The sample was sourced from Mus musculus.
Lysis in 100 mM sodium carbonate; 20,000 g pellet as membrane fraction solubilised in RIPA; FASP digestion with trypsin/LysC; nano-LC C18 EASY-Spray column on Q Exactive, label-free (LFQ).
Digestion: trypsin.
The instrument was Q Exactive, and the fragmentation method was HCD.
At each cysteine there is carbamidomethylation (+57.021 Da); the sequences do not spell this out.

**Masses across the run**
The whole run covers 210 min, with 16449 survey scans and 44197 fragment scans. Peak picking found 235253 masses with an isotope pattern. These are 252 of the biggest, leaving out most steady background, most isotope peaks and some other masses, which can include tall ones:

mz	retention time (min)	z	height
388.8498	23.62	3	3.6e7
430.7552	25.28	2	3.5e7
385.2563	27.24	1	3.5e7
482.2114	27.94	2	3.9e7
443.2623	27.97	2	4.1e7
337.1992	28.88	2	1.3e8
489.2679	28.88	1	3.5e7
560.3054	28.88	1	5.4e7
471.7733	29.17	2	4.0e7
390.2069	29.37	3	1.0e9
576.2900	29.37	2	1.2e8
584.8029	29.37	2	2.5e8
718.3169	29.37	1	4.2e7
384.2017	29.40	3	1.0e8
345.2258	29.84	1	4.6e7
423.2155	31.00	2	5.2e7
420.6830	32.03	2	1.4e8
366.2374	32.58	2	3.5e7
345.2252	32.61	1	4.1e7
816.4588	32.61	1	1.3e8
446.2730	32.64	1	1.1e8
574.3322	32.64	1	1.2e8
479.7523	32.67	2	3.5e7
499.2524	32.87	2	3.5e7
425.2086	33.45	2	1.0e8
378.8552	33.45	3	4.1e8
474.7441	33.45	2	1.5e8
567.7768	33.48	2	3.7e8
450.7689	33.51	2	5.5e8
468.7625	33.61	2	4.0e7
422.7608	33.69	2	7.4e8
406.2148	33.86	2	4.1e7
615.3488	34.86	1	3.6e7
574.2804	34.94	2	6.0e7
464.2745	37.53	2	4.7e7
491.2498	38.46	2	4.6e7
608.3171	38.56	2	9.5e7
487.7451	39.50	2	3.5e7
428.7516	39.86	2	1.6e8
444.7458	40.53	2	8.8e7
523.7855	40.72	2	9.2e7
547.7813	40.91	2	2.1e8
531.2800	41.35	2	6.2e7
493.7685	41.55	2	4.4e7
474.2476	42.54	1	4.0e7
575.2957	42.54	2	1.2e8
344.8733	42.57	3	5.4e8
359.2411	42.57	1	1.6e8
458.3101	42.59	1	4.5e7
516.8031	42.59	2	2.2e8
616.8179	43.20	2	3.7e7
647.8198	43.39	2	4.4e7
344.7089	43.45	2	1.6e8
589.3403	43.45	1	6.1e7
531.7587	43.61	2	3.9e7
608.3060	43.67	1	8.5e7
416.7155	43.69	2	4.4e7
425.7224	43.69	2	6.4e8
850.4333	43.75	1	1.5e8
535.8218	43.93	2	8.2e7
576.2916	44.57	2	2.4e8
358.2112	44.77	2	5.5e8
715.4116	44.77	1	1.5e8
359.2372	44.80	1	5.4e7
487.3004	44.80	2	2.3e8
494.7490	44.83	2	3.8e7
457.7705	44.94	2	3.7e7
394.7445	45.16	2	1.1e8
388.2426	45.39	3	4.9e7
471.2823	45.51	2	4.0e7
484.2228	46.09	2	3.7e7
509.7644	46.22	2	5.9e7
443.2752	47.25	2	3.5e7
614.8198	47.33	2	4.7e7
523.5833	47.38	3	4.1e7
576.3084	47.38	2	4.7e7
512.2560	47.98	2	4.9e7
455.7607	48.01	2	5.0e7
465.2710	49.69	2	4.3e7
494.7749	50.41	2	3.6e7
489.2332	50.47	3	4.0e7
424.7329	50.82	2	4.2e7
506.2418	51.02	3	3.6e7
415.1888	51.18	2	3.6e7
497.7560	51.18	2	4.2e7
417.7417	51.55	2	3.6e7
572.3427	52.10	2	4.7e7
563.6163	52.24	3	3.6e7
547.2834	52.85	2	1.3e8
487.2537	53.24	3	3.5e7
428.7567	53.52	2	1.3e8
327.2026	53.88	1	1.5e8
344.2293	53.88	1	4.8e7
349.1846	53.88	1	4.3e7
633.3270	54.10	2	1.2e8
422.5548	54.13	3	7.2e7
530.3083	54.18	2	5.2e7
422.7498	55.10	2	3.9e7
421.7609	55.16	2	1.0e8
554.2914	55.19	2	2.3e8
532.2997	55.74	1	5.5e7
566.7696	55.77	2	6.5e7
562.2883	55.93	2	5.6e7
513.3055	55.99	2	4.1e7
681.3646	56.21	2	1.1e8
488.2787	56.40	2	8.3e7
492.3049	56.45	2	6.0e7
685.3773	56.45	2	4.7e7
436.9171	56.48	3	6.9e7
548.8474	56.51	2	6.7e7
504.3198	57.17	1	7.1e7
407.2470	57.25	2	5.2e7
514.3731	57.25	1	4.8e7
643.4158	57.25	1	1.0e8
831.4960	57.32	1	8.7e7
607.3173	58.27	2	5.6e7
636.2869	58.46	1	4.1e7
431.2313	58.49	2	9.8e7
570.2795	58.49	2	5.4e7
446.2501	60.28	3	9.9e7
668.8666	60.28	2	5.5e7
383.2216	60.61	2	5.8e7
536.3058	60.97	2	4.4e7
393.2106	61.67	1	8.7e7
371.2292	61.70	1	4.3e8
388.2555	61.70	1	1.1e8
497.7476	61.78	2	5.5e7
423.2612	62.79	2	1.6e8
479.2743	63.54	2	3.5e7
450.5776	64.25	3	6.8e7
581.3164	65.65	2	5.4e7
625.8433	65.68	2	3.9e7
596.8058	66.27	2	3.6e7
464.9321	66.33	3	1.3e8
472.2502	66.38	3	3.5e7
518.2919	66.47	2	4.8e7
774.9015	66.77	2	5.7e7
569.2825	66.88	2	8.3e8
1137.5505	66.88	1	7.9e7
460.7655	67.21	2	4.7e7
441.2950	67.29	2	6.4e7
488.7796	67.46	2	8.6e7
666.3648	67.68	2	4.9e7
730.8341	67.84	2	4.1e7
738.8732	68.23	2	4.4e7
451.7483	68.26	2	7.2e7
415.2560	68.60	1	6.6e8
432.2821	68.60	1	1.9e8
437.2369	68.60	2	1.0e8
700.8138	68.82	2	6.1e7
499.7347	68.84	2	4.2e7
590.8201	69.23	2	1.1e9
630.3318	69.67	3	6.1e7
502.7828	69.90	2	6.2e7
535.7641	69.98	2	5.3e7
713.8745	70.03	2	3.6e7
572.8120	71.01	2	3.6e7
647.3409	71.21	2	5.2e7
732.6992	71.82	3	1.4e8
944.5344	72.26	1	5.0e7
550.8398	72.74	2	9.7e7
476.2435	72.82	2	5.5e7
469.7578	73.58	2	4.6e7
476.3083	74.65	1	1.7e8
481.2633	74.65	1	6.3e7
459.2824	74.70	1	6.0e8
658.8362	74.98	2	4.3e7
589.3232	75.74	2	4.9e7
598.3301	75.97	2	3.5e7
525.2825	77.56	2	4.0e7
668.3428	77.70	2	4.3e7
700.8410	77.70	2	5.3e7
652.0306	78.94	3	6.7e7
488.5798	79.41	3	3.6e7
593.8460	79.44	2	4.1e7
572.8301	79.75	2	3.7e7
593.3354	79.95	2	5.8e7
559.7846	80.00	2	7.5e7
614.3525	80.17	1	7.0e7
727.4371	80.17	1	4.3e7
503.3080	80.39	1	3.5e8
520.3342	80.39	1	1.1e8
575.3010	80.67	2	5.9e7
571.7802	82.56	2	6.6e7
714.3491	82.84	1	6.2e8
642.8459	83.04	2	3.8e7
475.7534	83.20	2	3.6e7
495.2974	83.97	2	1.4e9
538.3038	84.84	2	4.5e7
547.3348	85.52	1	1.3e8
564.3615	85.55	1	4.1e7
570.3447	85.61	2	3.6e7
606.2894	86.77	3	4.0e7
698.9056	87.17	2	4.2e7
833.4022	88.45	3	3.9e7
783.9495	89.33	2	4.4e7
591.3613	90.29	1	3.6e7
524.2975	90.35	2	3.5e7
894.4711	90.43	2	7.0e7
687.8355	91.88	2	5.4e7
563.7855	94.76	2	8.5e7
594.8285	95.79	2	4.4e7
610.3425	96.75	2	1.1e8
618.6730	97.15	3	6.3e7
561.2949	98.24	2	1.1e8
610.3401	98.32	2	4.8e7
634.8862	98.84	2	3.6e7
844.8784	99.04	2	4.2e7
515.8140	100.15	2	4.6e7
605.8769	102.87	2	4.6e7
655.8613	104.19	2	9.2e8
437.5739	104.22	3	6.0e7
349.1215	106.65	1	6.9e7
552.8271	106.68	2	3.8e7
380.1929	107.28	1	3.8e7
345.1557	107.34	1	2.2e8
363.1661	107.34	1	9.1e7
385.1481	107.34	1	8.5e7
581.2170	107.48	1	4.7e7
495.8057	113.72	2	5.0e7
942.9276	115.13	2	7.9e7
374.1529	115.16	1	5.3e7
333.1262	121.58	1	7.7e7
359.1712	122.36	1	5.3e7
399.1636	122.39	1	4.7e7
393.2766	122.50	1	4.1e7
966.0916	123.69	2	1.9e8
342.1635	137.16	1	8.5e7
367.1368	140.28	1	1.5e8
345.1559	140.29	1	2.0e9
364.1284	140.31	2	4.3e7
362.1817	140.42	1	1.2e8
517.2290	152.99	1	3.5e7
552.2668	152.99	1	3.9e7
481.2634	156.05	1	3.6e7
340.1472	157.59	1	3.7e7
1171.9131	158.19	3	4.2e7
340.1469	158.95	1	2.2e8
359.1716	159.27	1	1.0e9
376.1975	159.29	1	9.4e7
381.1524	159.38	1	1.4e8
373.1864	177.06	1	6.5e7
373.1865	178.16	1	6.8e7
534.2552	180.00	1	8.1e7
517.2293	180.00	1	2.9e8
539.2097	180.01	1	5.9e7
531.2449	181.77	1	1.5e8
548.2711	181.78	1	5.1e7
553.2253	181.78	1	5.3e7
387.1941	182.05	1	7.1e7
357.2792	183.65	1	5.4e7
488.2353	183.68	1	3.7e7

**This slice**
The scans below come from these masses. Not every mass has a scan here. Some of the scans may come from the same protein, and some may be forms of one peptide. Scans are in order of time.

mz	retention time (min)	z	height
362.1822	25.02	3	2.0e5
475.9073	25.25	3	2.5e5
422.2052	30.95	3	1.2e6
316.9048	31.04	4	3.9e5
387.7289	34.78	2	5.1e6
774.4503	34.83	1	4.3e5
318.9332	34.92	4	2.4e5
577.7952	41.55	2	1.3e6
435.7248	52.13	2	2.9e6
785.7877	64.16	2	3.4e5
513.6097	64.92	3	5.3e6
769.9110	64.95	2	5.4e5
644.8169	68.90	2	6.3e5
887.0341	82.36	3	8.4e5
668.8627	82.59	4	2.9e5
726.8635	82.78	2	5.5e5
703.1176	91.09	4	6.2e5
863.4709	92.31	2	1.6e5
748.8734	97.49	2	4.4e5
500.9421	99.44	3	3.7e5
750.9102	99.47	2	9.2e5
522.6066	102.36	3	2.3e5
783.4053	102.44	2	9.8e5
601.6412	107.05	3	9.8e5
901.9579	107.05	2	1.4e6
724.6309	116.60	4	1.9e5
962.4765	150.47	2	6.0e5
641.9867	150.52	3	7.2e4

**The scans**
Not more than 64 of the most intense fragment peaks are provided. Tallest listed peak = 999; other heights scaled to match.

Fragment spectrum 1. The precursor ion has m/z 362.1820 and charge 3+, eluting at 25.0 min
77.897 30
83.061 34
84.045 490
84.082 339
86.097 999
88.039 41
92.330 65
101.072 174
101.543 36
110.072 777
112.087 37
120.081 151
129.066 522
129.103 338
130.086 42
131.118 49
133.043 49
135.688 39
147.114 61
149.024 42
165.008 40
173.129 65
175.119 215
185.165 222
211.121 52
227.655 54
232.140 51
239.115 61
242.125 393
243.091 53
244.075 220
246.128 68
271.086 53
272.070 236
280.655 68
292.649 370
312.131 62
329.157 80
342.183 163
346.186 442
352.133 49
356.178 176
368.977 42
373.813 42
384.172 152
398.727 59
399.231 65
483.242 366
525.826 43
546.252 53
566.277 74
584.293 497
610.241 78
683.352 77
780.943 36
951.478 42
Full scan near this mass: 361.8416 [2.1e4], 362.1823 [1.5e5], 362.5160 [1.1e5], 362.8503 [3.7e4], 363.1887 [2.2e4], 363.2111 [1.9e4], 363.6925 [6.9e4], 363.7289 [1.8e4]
Candidate: QCLVTHNGR
Reliability: very strong, 99%
Runners-up: none close
Protein: H(+)/Cl(-) exchange transporter 5 (Clcn5, Q9WVD4)
Fragment ions:
175.119,y1
232.140,y2
346.186,y3
483.242,y4
242.125,y4++
584.293,y5
292.649,y5++
683.352,y6
342.183,y6++
398.727,y7++
329.157,y3-NH3
566.277,y5-H2O
271.086,b2-H2O
272.070,b2-NH3
384.172,b3-H2O
101.072,a1
356.178,precursor-H2O+++
211.121,internal-TH-CO
239.115,internal-TH
84.045,imm(Q-NH3)
86.097,imm(L/I)
110.072,imm(H)
112.087,imm(R-NH3)
133.043,imm(C(cam))

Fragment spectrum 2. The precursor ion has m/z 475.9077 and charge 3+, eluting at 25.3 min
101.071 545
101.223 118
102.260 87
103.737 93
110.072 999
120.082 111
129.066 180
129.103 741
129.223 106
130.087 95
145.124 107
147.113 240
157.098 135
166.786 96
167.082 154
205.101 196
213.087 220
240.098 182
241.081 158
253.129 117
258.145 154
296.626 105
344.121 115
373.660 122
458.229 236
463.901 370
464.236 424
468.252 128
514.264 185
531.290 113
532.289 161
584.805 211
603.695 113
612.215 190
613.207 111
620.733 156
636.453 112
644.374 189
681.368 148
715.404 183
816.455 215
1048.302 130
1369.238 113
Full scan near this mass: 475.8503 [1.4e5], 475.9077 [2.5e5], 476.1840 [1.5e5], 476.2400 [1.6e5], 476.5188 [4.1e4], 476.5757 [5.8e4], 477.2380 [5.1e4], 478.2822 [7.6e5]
Candidate: QESAGHTALQQQK
Reliability: very strong, 99%
Runners-up: none close
Protein: Mitotic checkpoint serine/threonine-protein kinase BUB1 beta (Bub1b, Q9Z1S0)
Fragment ions:
147.113,y1
531.290,y4
644.374,y5
715.404,y6
816.455,y7
584.805,y11++
129.103,y1-H2O
130.087,y1-NH3
258.145,y2-NH3
514.264,y4-NH3
468.252,y8-H2O++
532.289,y10-H2O++
240.098,b2-H2O
241.081,b2-NH3
296.626,b6-H2O++
101.071,a1
129.066,internal-AG
110.072,imm(H)

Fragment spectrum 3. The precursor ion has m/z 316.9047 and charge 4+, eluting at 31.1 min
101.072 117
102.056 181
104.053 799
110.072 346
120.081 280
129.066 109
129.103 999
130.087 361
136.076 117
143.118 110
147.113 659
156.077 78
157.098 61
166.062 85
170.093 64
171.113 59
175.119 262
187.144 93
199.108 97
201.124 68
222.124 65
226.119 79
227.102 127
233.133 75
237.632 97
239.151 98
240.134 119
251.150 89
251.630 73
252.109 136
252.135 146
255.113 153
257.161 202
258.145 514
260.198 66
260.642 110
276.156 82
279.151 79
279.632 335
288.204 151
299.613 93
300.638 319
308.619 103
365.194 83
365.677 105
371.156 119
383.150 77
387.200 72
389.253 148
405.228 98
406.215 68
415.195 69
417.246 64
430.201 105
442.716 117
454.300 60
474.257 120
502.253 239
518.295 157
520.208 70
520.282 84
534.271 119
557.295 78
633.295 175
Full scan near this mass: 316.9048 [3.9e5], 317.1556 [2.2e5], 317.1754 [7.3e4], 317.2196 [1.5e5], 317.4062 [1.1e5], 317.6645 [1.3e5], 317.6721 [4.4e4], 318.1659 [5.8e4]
Candidate: IHNHMPEMQK
Reliability: very strong, 99%
Runners-up: none close
Protein: Mitochondrial inner membrane protein OXA1L (Oxa1l, Q8BGA9)
Fragment ions:
147.113,y1
406.215,y3
251.150,b2
365.194,b3
502.253,b4
251.630,b4++
633.295,b5
365.677,b6++
430.201,b7++
129.103,y1-H2O
130.087,y1-NH3
257.161,y2-H2O
258.145,y2-NH3
474.257,a4
383.150,internal-NHM
520.208,internal-HNHM
101.072,imm(Q)
102.056,imm(E)
104.053,imm(M)
110.072,imm(H)

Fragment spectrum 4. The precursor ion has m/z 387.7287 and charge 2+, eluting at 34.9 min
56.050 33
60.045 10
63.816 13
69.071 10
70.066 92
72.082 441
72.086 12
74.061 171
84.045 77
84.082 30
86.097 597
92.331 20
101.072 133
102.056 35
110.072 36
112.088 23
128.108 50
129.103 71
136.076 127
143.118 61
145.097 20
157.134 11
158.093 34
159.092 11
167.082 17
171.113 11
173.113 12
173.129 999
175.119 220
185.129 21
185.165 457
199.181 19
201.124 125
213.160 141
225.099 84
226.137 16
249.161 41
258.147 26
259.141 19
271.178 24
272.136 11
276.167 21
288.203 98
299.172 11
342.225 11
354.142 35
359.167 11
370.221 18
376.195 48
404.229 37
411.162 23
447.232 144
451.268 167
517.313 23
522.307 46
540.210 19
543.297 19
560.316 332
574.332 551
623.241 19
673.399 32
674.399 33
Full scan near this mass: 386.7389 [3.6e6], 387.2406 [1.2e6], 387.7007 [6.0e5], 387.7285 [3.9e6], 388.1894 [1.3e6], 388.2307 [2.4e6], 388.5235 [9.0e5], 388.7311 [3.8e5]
Candidate: TVGLQTR
Reliability: very strong, 99%
Runners-up: none close
Protein: Very-long-chain 3-oxoacyl-CoA reductase (Hsd17b12, O70503)
Fragment ions:
175.119,y1
276.167,y2
404.229,y3
517.313,y4
574.332,y5
673.399,y6
201.124,b2
258.147,b3
158.093,y1-NH3
259.141,y2-NH3
74.061,a1
173.129,a2
143.118,internal-GL-CO
171.113,internal-GL
299.172,internal-GLQ
72.082,imm(V)
84.045,imm(Q-NH3)
86.097,imm(L/I)
101.072,imm(Q)
112.088,imm(R-NH3)

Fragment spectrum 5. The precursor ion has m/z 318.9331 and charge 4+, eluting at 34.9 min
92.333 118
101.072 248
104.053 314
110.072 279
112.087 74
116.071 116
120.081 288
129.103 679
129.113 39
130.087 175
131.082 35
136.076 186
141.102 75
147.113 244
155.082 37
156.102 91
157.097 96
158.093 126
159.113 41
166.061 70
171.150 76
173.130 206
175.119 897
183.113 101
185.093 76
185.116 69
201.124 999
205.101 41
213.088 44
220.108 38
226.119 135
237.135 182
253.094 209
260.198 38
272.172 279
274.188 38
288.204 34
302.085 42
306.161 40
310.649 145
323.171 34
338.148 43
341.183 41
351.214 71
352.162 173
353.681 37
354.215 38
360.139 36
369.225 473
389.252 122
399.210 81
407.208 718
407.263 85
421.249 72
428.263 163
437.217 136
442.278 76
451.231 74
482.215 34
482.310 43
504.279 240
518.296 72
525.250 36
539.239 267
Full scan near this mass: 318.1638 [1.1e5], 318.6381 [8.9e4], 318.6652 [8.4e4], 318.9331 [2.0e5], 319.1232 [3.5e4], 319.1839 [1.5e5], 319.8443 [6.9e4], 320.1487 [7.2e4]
Candidate: VVHDPDKLPPR
Reliability: very strong, 99%
Runners-up: none close
Protein: Mitochondrial inner membrane protein OXA1L (Oxa1l, Q8BGA9)
Fragment ions:
175.119,y1
272.172,y2
369.225,y3
185.116,y3++
482.310,y4
451.231,b4
226.119,b4++
158.093,y1-NH3
351.214,y3-H2O
354.215,y6-H2O++
171.150,a2
341.183,internal-PDK
352.162,internal-VHD
110.072,imm(H)
112.087,imm(R-NH3)
129.113,imm(R)

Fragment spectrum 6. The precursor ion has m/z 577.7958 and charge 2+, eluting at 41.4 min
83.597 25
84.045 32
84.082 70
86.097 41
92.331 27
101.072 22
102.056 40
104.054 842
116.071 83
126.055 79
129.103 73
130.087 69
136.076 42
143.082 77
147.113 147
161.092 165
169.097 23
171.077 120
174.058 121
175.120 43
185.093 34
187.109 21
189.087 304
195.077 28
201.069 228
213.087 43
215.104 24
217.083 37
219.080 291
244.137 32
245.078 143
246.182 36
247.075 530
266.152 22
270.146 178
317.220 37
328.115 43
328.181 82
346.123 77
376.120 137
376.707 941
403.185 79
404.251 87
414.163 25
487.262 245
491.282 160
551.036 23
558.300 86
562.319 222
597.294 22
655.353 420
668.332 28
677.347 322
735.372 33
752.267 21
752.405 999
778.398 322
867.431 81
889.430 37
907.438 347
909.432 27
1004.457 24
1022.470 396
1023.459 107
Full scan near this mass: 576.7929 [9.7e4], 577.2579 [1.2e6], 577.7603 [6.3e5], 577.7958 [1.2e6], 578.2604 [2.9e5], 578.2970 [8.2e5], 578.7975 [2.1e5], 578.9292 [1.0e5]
Candidate: STVDPPAPSAGR
Reliability: very strong, 99%
Runners-up: none close
Protein: T-complex protein 1 subunit eta (Cct7, P80313)
Fragment ions:
175.120,y1
487.262,y5
558.300,y6
655.353,y7
328.181,y7++
752.405,y8
376.707,y8++
867.431,y9
189.087,b2
403.185,b4
597.294,b6
668.332,b7
735.372,y8-NH3
171.077,b2-H2O
270.146,b3-H2O
161.092,a2
169.097,internal-PA
185.093,internal-PS
187.109,internal-VD-CO
213.087,internal-DP
215.104,internal-VD
266.152,internal-PPA
Looks chimeric with: MDETDASSAVK, charge 2, m/z 577.26; its peaks: y1 147.113, y2 246.182, b2 247.075, y3 317.220, b3 376.120, y4 404.251, y5 491.282, y6 562.319, y7 677.347, y8 778.398, y9 907.438, y10 1022.470

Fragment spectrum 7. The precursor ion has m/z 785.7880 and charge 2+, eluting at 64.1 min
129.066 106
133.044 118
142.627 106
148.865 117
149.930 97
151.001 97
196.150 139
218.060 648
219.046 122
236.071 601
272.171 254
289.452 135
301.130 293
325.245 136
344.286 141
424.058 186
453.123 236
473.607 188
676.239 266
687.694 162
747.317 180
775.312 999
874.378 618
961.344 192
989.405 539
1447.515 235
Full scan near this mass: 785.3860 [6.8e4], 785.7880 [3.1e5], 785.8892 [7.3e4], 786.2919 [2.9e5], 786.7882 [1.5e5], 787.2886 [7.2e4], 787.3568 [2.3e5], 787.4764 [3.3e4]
Candidate: HYEDMVVDECGCG
Reliability: very strong, 99%
Runners-up: none close
Protein: Growth/differentiation factor 3 (Gdf3, Q07104)
Fragment ions:
236.071,y2
453.123,y4
301.130,b2
676.239,b5
775.312,b6
874.378,b7
989.405,b8
218.060,y2-H2O
747.317,a6
133.044,imm(C(cam))

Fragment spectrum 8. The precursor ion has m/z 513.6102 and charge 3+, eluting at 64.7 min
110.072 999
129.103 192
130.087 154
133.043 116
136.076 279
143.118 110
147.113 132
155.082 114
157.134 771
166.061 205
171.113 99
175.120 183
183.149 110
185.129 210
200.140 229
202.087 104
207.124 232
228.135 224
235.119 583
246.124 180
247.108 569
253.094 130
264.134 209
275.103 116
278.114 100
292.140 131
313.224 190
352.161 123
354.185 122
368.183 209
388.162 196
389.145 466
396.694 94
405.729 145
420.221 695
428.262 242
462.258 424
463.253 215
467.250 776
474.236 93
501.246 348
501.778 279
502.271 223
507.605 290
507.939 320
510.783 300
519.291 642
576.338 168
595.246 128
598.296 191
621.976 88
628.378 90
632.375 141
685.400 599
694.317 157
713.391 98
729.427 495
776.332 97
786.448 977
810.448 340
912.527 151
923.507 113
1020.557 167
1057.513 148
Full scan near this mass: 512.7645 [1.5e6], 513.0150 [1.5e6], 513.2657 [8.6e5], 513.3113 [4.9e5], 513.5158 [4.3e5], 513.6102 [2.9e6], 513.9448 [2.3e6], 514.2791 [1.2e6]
Candidate: QYNIPHGPIVGSTR
Reliability: very strong, 99%
Runners-up: none close
Protein: Emerin (Emd, O08579)
Fragment ions:
175.120,y1
420.221,y4
519.291,y5
632.375,y6
729.427,y7
786.448,y8
923.507,y9
462.258,y9++
1020.557,y10
510.783,y10++
501.778,y10-H2O++
275.103,b2-NH3
388.162,b3-H2O
389.145,b3-NH3
501.246,b4-H2O
598.296,b5-H2O
368.183,b6-H2O++
396.694,b7-H2O++
264.134,a2
507.605,precursor-H2O+++
507.939,precursor-NH3+++
155.082,internal-GP
200.140,internal-NI-CO
207.124,internal-PH-CO
228.135,internal-NI
235.119,internal-PH
278.114,internal-YN
292.140,internal-PHG
110.072,imm(H)
136.076,imm(Y)

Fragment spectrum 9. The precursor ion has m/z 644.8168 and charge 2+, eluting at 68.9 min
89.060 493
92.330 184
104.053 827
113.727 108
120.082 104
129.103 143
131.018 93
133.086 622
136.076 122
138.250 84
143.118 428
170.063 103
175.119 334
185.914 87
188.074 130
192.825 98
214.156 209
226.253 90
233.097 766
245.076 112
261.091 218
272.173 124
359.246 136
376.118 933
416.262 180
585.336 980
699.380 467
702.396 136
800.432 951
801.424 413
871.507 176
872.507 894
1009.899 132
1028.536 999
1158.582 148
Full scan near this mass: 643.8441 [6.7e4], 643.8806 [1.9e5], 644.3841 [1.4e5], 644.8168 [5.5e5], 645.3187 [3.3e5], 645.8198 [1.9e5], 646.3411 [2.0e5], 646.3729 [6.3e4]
Candidate: MEDLTNPEAIR
Reliability: very strong, 99%
Runners-up: none close
Protein: MKIAA0187 protein (Bms1, Q6ZQH0)
Fragment ions:
175.119,y1
585.336,y5
699.380,y6
800.432,y7
1028.536,y9
261.091,b2
376.118,b3
233.097,a2
245.076,internal-ED
104.053,imm(M)

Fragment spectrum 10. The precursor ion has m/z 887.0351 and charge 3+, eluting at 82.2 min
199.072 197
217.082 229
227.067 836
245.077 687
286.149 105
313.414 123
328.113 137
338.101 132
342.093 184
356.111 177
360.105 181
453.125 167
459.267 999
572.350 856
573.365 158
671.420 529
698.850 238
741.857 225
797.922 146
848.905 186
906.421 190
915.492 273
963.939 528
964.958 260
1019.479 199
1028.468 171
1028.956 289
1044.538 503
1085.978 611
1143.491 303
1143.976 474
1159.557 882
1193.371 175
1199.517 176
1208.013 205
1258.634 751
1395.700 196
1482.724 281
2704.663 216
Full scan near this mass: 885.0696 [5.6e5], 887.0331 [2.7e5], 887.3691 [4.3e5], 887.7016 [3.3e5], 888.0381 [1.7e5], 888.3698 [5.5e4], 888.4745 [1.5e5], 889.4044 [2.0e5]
Candidate: EDEDDEDDDVSHVDEEDVLGVQR
Reliability: very strong, 99%
Runners-up: none close
Protein: Peroxisomal membrane protein PEX14 (Pex14, Q9R0A0)
Fragment ions:
459.267,y4
572.350,y5
671.420,y6
915.492,y8
1044.538,y9
1159.557,y10
1258.634,y11
1395.700,y12
1482.724,y13
741.857,y13++
848.905,y15++
906.421,y16++
963.939,y17++
1028.468,y18++
1085.978,y19++
1143.491,y20++
1208.013,y21++
245.077,b2
286.149,y2-NH3
1199.517,y21-NH3++
227.067,b2-H2O
356.111,b3-H2O
217.082,a2
342.093,internal-DED-H2O
360.105,internal-DED

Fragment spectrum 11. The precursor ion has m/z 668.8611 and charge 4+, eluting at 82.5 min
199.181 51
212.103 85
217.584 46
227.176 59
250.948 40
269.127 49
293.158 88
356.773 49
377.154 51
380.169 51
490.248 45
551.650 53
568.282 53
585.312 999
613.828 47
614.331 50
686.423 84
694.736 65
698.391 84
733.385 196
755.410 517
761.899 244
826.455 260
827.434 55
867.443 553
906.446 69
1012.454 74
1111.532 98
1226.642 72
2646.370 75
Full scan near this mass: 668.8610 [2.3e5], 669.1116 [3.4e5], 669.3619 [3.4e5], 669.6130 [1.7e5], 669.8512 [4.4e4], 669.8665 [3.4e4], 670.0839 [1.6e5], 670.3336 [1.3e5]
Candidate: GQHGIQLLNGHAPAAGPNLAGLPQANR
Reliability: strong, 90%
Runners-up: none close
Protein: Ubiquitin-conjugating enzyme E2 J2 (Ube2j2, Q6P073)
Fragment ions:
585.312,y5
293.158,y5++
698.391,y6
755.410,y7
826.455,y8
380.169,b4
1226.642,b12
613.828,b12++
733.385,b15++
761.899,b16++
867.443,b18++
568.282,y5-NH3
199.181,internal-LL-CO
212.103,internal-PN
227.176,internal-LL
269.127,internal-GPN
614.331,b12++ iso1

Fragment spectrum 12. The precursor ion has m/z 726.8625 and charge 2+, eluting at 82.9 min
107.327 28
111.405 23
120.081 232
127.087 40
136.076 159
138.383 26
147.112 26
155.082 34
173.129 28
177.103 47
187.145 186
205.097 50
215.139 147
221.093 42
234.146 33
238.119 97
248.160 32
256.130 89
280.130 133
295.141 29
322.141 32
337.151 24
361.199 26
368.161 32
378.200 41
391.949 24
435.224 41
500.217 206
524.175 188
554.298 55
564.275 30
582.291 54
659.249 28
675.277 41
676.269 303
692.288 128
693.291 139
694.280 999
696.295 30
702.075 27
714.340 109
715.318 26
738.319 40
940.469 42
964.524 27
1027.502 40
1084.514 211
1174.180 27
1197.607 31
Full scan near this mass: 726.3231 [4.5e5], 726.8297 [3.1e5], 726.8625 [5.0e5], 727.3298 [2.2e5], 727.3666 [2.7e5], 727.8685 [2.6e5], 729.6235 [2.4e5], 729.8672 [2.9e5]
Candidate: GPTLGSIETSDFTK
Reliability: strong, 90%
Runners-up: none close
Protein: Ubiquitin-conjugating enzyme E2 J2 (Ube2j2, Q6P073)
Fragment ions:
147.112,y1
248.160,y2
940.469,y8
1027.502,y9
1084.514,y10
1197.607,y11
155.082,b2
256.130,b3
378.200,y3-NH3
238.119,b3-H2O
127.087,a2
120.081,imm(F)

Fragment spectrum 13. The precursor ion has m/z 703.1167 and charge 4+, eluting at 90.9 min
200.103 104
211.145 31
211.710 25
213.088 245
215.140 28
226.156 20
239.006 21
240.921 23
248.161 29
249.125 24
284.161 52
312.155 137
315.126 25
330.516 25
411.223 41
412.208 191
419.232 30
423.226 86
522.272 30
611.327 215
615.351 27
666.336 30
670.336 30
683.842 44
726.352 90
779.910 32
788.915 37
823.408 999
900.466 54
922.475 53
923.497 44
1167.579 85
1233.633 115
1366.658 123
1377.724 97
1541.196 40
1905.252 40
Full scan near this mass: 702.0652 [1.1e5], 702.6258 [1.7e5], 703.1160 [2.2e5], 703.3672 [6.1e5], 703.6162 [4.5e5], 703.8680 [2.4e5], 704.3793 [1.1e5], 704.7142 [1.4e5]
Candidate: AQDELSNRPQNLPLPDVVPDGELHR
Reliability: strong, 90%
Runners-up: none close
Protein: Ubiquitin-conjugating enzyme E2 J2 (Ube2j2, Q6P073)
Fragment ions:
611.327,y5
726.352,y6
823.408,y7
412.208,y7++
922.475,y8
1233.633,y11
200.103,b2
315.126,b3
1366.658,b12
683.842,b12++
788.915,b14++
779.910,b14-H2O++
211.145,internal-LP
213.088,internal-PD
312.155,internal-PDV
411.223,internal-PDVV
423.226,internal-PLPD

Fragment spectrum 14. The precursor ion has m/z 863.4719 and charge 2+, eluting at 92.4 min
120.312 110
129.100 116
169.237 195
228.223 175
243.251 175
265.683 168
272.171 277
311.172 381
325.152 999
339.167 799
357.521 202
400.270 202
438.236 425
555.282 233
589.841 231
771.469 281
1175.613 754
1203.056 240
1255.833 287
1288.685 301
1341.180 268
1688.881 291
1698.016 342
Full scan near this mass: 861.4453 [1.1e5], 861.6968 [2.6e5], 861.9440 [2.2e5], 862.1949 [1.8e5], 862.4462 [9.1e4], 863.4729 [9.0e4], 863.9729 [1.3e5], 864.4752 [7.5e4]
Candidate: unidentified

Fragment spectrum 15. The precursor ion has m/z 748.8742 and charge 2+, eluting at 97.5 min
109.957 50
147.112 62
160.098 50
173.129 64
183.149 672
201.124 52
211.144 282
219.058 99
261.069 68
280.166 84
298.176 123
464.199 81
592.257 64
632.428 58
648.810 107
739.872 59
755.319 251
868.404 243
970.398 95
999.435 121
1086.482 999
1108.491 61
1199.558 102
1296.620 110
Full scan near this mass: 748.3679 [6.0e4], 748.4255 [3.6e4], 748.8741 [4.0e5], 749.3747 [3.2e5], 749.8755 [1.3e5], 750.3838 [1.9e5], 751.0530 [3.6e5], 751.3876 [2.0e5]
Candidate: LSPISMLYQDSDK
Reliability: very strong, 99%
Runners-up: none close
Protein: Growth/differentiation factor 3 (Gdf3, Q07104)
Fragment ions:
147.112,y1
464.199,y4
592.257,y5
755.319,y6
868.404,y7
999.435,y8
1086.482,y9
1199.558,y10
1296.620,y11
648.810,y11++
201.124,b2
298.176,b3
280.166,b3-H2O
173.129,a2
183.149,internal-PI-CO
211.144,internal-PI

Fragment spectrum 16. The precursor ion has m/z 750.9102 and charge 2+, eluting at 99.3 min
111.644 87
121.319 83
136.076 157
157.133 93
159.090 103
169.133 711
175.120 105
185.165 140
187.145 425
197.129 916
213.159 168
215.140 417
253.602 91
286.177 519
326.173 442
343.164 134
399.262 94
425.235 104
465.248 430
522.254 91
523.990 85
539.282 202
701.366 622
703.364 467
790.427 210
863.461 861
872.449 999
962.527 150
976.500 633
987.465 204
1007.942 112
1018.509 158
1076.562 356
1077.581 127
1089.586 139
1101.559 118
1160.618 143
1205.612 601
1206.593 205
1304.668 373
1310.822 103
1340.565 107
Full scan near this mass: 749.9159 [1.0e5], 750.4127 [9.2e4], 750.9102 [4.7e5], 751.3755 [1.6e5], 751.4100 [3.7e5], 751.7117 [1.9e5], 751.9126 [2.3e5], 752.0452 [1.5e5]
Candidate: VPVENVLGEVGGGFK
Reliability: very strong, 99%
Runners-up: none close
Protein: Complex I assembly factor ACAD9, mitochondrial (Acad9, Q8JZN5)
Fragment ions:
465.248,y5
863.461,y9
962.527,y10
1076.562,y11
1205.612,y12
1304.668,y13
701.366,y14++
197.129,b2
425.235,b4
539.282,b5
522.254,b5-NH3
169.133,a2
185.165,internal-VL-CO
213.159,internal-VL

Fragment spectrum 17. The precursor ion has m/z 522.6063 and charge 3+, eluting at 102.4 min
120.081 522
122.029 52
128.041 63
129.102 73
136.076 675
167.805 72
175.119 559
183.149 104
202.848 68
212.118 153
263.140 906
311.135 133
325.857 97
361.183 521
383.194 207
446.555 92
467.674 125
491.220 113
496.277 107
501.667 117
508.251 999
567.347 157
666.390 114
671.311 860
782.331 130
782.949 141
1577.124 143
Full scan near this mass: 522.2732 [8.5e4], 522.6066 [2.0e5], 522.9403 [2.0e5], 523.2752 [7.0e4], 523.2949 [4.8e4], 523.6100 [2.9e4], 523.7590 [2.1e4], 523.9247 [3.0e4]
Candidate: LPIGDVATQYFADR
Reliability: strong, 90%
Runners-up: none close
Protein: T-complex protein 1 subunit eta (Cct7, P80313)
Fragment ions:
175.119,y1
361.183,y3
508.251,y4
671.311,y5
496.277,b5
491.220,y4-NH3
183.149,a2
383.194,internal-PIGD
120.081,imm(F)
136.076,imm(Y)

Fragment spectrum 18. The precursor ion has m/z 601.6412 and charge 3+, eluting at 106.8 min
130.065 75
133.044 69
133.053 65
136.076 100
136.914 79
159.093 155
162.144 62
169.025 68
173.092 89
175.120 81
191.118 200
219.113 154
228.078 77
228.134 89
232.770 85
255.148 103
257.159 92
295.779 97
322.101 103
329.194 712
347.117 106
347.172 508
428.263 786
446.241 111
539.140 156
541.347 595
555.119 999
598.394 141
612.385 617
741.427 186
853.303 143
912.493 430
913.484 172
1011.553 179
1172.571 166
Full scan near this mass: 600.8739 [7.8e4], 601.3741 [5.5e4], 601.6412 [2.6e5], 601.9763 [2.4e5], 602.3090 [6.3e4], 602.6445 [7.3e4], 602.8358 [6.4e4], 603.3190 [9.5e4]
Candidate: AFQVWCVGNEALVGPR
Reliability: very strong, 99%
Runners-up: none close
Protein: Very-long-chain 3-oxoacyl-CoA reductase (Hsd17b12, O70503)
Fragment ions:
175.120,y1
329.194,y3
428.263,y4
541.347,y5
612.385,y6
741.427,y7
912.493,y9
1011.553,y10
219.113,b2
347.172,b3
446.241,b4
255.148,y2-NH3
191.118,a2
228.134,internal-QV
347.117,internal-WC
133.044,imm(C(cam))
159.093,imm(W)

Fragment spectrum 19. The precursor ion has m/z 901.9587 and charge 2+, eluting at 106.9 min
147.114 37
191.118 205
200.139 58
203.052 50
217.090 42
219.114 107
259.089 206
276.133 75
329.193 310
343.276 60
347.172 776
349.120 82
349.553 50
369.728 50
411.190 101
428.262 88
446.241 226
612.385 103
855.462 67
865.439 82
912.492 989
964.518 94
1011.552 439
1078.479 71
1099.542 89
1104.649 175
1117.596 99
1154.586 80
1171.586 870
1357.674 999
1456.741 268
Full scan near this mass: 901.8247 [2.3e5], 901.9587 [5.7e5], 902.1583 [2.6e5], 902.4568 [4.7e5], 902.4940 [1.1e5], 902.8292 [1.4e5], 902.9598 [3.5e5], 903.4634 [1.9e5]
The same neutral mass as scan 18, in a different charge state and at about the same time. The peaks in common include that scan's b2, b3, b4, y3, y4, y6, y9 and y10.
Candidate: AFQVWCVGNEALVGPR
Reliability: very strong, 99%
Runners-up: none close
Protein: Very-long-chain 3-oxoacyl-CoA reductase (Hsd17b12, O70503)
Fragment ions:
329.193,y3
428.262,y4
612.385,y6
855.462,y8
912.492,y9
1011.552,y10
1171.586,y11
1357.674,y12
1456.741,y13
219.114,b2
347.172,b3
446.241,b4
191.118,a2
276.133,internal-FQ

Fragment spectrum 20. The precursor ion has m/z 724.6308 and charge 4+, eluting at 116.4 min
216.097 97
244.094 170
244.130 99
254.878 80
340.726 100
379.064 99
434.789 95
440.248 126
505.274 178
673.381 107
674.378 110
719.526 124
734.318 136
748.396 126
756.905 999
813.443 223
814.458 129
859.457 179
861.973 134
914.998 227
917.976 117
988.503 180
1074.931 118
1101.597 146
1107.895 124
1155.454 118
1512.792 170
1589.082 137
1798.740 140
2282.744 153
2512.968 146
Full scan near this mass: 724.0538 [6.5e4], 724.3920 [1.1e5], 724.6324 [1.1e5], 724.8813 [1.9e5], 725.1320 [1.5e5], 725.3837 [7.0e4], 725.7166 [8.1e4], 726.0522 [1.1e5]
Candidate: KDPVPYICAEPLPSNILEWHYVVR
Reliability: strong, 90%
Runners-up: none close
Protein: Ubiquitin-conjugating enzyme E2 J2 (Ube2j2, Q6P073)
Fragment ions:
673.381,y5
859.457,y6
988.503,y7
1101.597,y8
1512.792,y12
756.905,y12++
861.973,y14++
244.130,b2
440.248,b4
813.443,b7
748.396,y12-NH3++
917.976,y15-NH3++
734.318,internal-PYICAE

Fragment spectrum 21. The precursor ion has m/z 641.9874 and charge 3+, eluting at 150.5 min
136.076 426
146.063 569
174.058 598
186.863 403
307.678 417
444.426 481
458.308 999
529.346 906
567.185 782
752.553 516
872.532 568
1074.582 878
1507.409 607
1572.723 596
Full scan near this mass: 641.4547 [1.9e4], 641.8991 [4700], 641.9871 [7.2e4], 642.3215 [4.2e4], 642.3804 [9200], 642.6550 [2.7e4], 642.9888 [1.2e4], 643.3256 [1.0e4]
Candidate: (+42.01)-MDDYAVLSDTELAAVLR
Reliability: strong, 90%
Runners-up: none close
Protein: Emerin (Emd, O08579)
Fragment ions:
458.308,y4
529.346,y5
872.532,y8
1074.582,y10
174.058,b1
567.185,b4
146.063,a1
136.076,imm(Y)

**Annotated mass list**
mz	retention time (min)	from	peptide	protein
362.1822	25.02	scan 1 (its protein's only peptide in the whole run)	QCLVTHNGR	Clcn5 (rests on one peptide)
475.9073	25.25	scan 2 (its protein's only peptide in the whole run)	QESAGHTALQQQK	Bub1b (rests on one peptide)
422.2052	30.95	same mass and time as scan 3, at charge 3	IHNHMPEMQK	Oxa1l
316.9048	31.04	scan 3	IHNHMPEMQK	Oxa1l
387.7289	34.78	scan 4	TVGLQTR	Hsd17b12
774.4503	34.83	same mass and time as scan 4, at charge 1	TVGLQTR	Hsd17b12
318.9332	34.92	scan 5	VVHDPDKLPPR	Oxa1l
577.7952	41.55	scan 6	STVDPPAPSAGR	Cct7
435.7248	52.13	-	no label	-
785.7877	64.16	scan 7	HYEDMVVDECGCG	Gdf3
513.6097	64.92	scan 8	QYNIPHGPIVGSTR	Emd
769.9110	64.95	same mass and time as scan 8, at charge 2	QYNIPHGPIVGSTR	Emd
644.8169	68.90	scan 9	MEDLTNPEAIR	Bms1
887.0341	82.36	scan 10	EDEDDEDDDVSHVDEEDVLGVQR	Pex14
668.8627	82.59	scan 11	GQHGIQLLNGHAPAAGPNLAGLPQANR	Ube2j2
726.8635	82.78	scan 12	GPTLGSIETSDFTK	Ube2j2
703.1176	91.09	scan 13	AQDELSNRPQNLPLPDVVPDGELHR	Ube2j2
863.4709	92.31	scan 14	no label	-
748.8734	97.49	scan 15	LSPISMLYQDSDK	Gdf3
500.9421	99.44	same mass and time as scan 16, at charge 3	VPVENVLGEVGGGFK	Acad9
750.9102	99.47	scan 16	VPVENVLGEVGGGFK	Acad9
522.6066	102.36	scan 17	LPIGDVATQYFADR	Cct7
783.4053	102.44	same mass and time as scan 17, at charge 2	LPIGDVATQYFADR	Cct7
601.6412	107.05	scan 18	AFQVWCVGNEALVGPR	Hsd17b12
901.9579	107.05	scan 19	AFQVWCVGNEALVGPR	Hsd17b12
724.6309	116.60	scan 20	KDPVPYICAEPLPSNILEWHYVVR	Ube2j2
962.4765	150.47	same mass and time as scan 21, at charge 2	(+42.01)-MDDYAVLSDTELAAVLR	Emd
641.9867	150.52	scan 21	(+42.01)-MDDYAVLSDTELAAVLR	Emd

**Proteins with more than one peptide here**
- Scans 3 and 5: 2 peptides of Mitochondrial inner membrane protein OXA1L (Oxa1l, Q8BGA9). These scans cover residues 164-173 and 343-353 of its 433 residues.
- Scans 4, 18 and 19: 2 peptides of Very-long-chain 3-oxoacyl-CoA reductase (Hsd17b12, O70503). These scans cover residues 33-48 and 262-268 of its 312 residues.
- Scans 6 and 17: 2 peptides of T-complex protein 1 subunit eta (Cct7, P80313). These scans cover residues 293-306 and 525-536 of its 544 residues.
- Scans 7 and 15: 2 peptides of Growth/differentiation factor 3 (Gdf3, Q07104). These scans cover residues 336-348 and 354-366 of its 366 residues.
- Scans 8 and 21: 2 peptides of Emerin (Emd, O08579). These scans cover residues 1-31 of its 259 residues.
- Scans 11, 12, 13 and 20: 4 peptides of Ubiquitin-conjugating enzyme E2 J2 (Ube2j2, Q6P073). These scans cover residues 26-49, 126-139 and 173-224 of its 259 residues.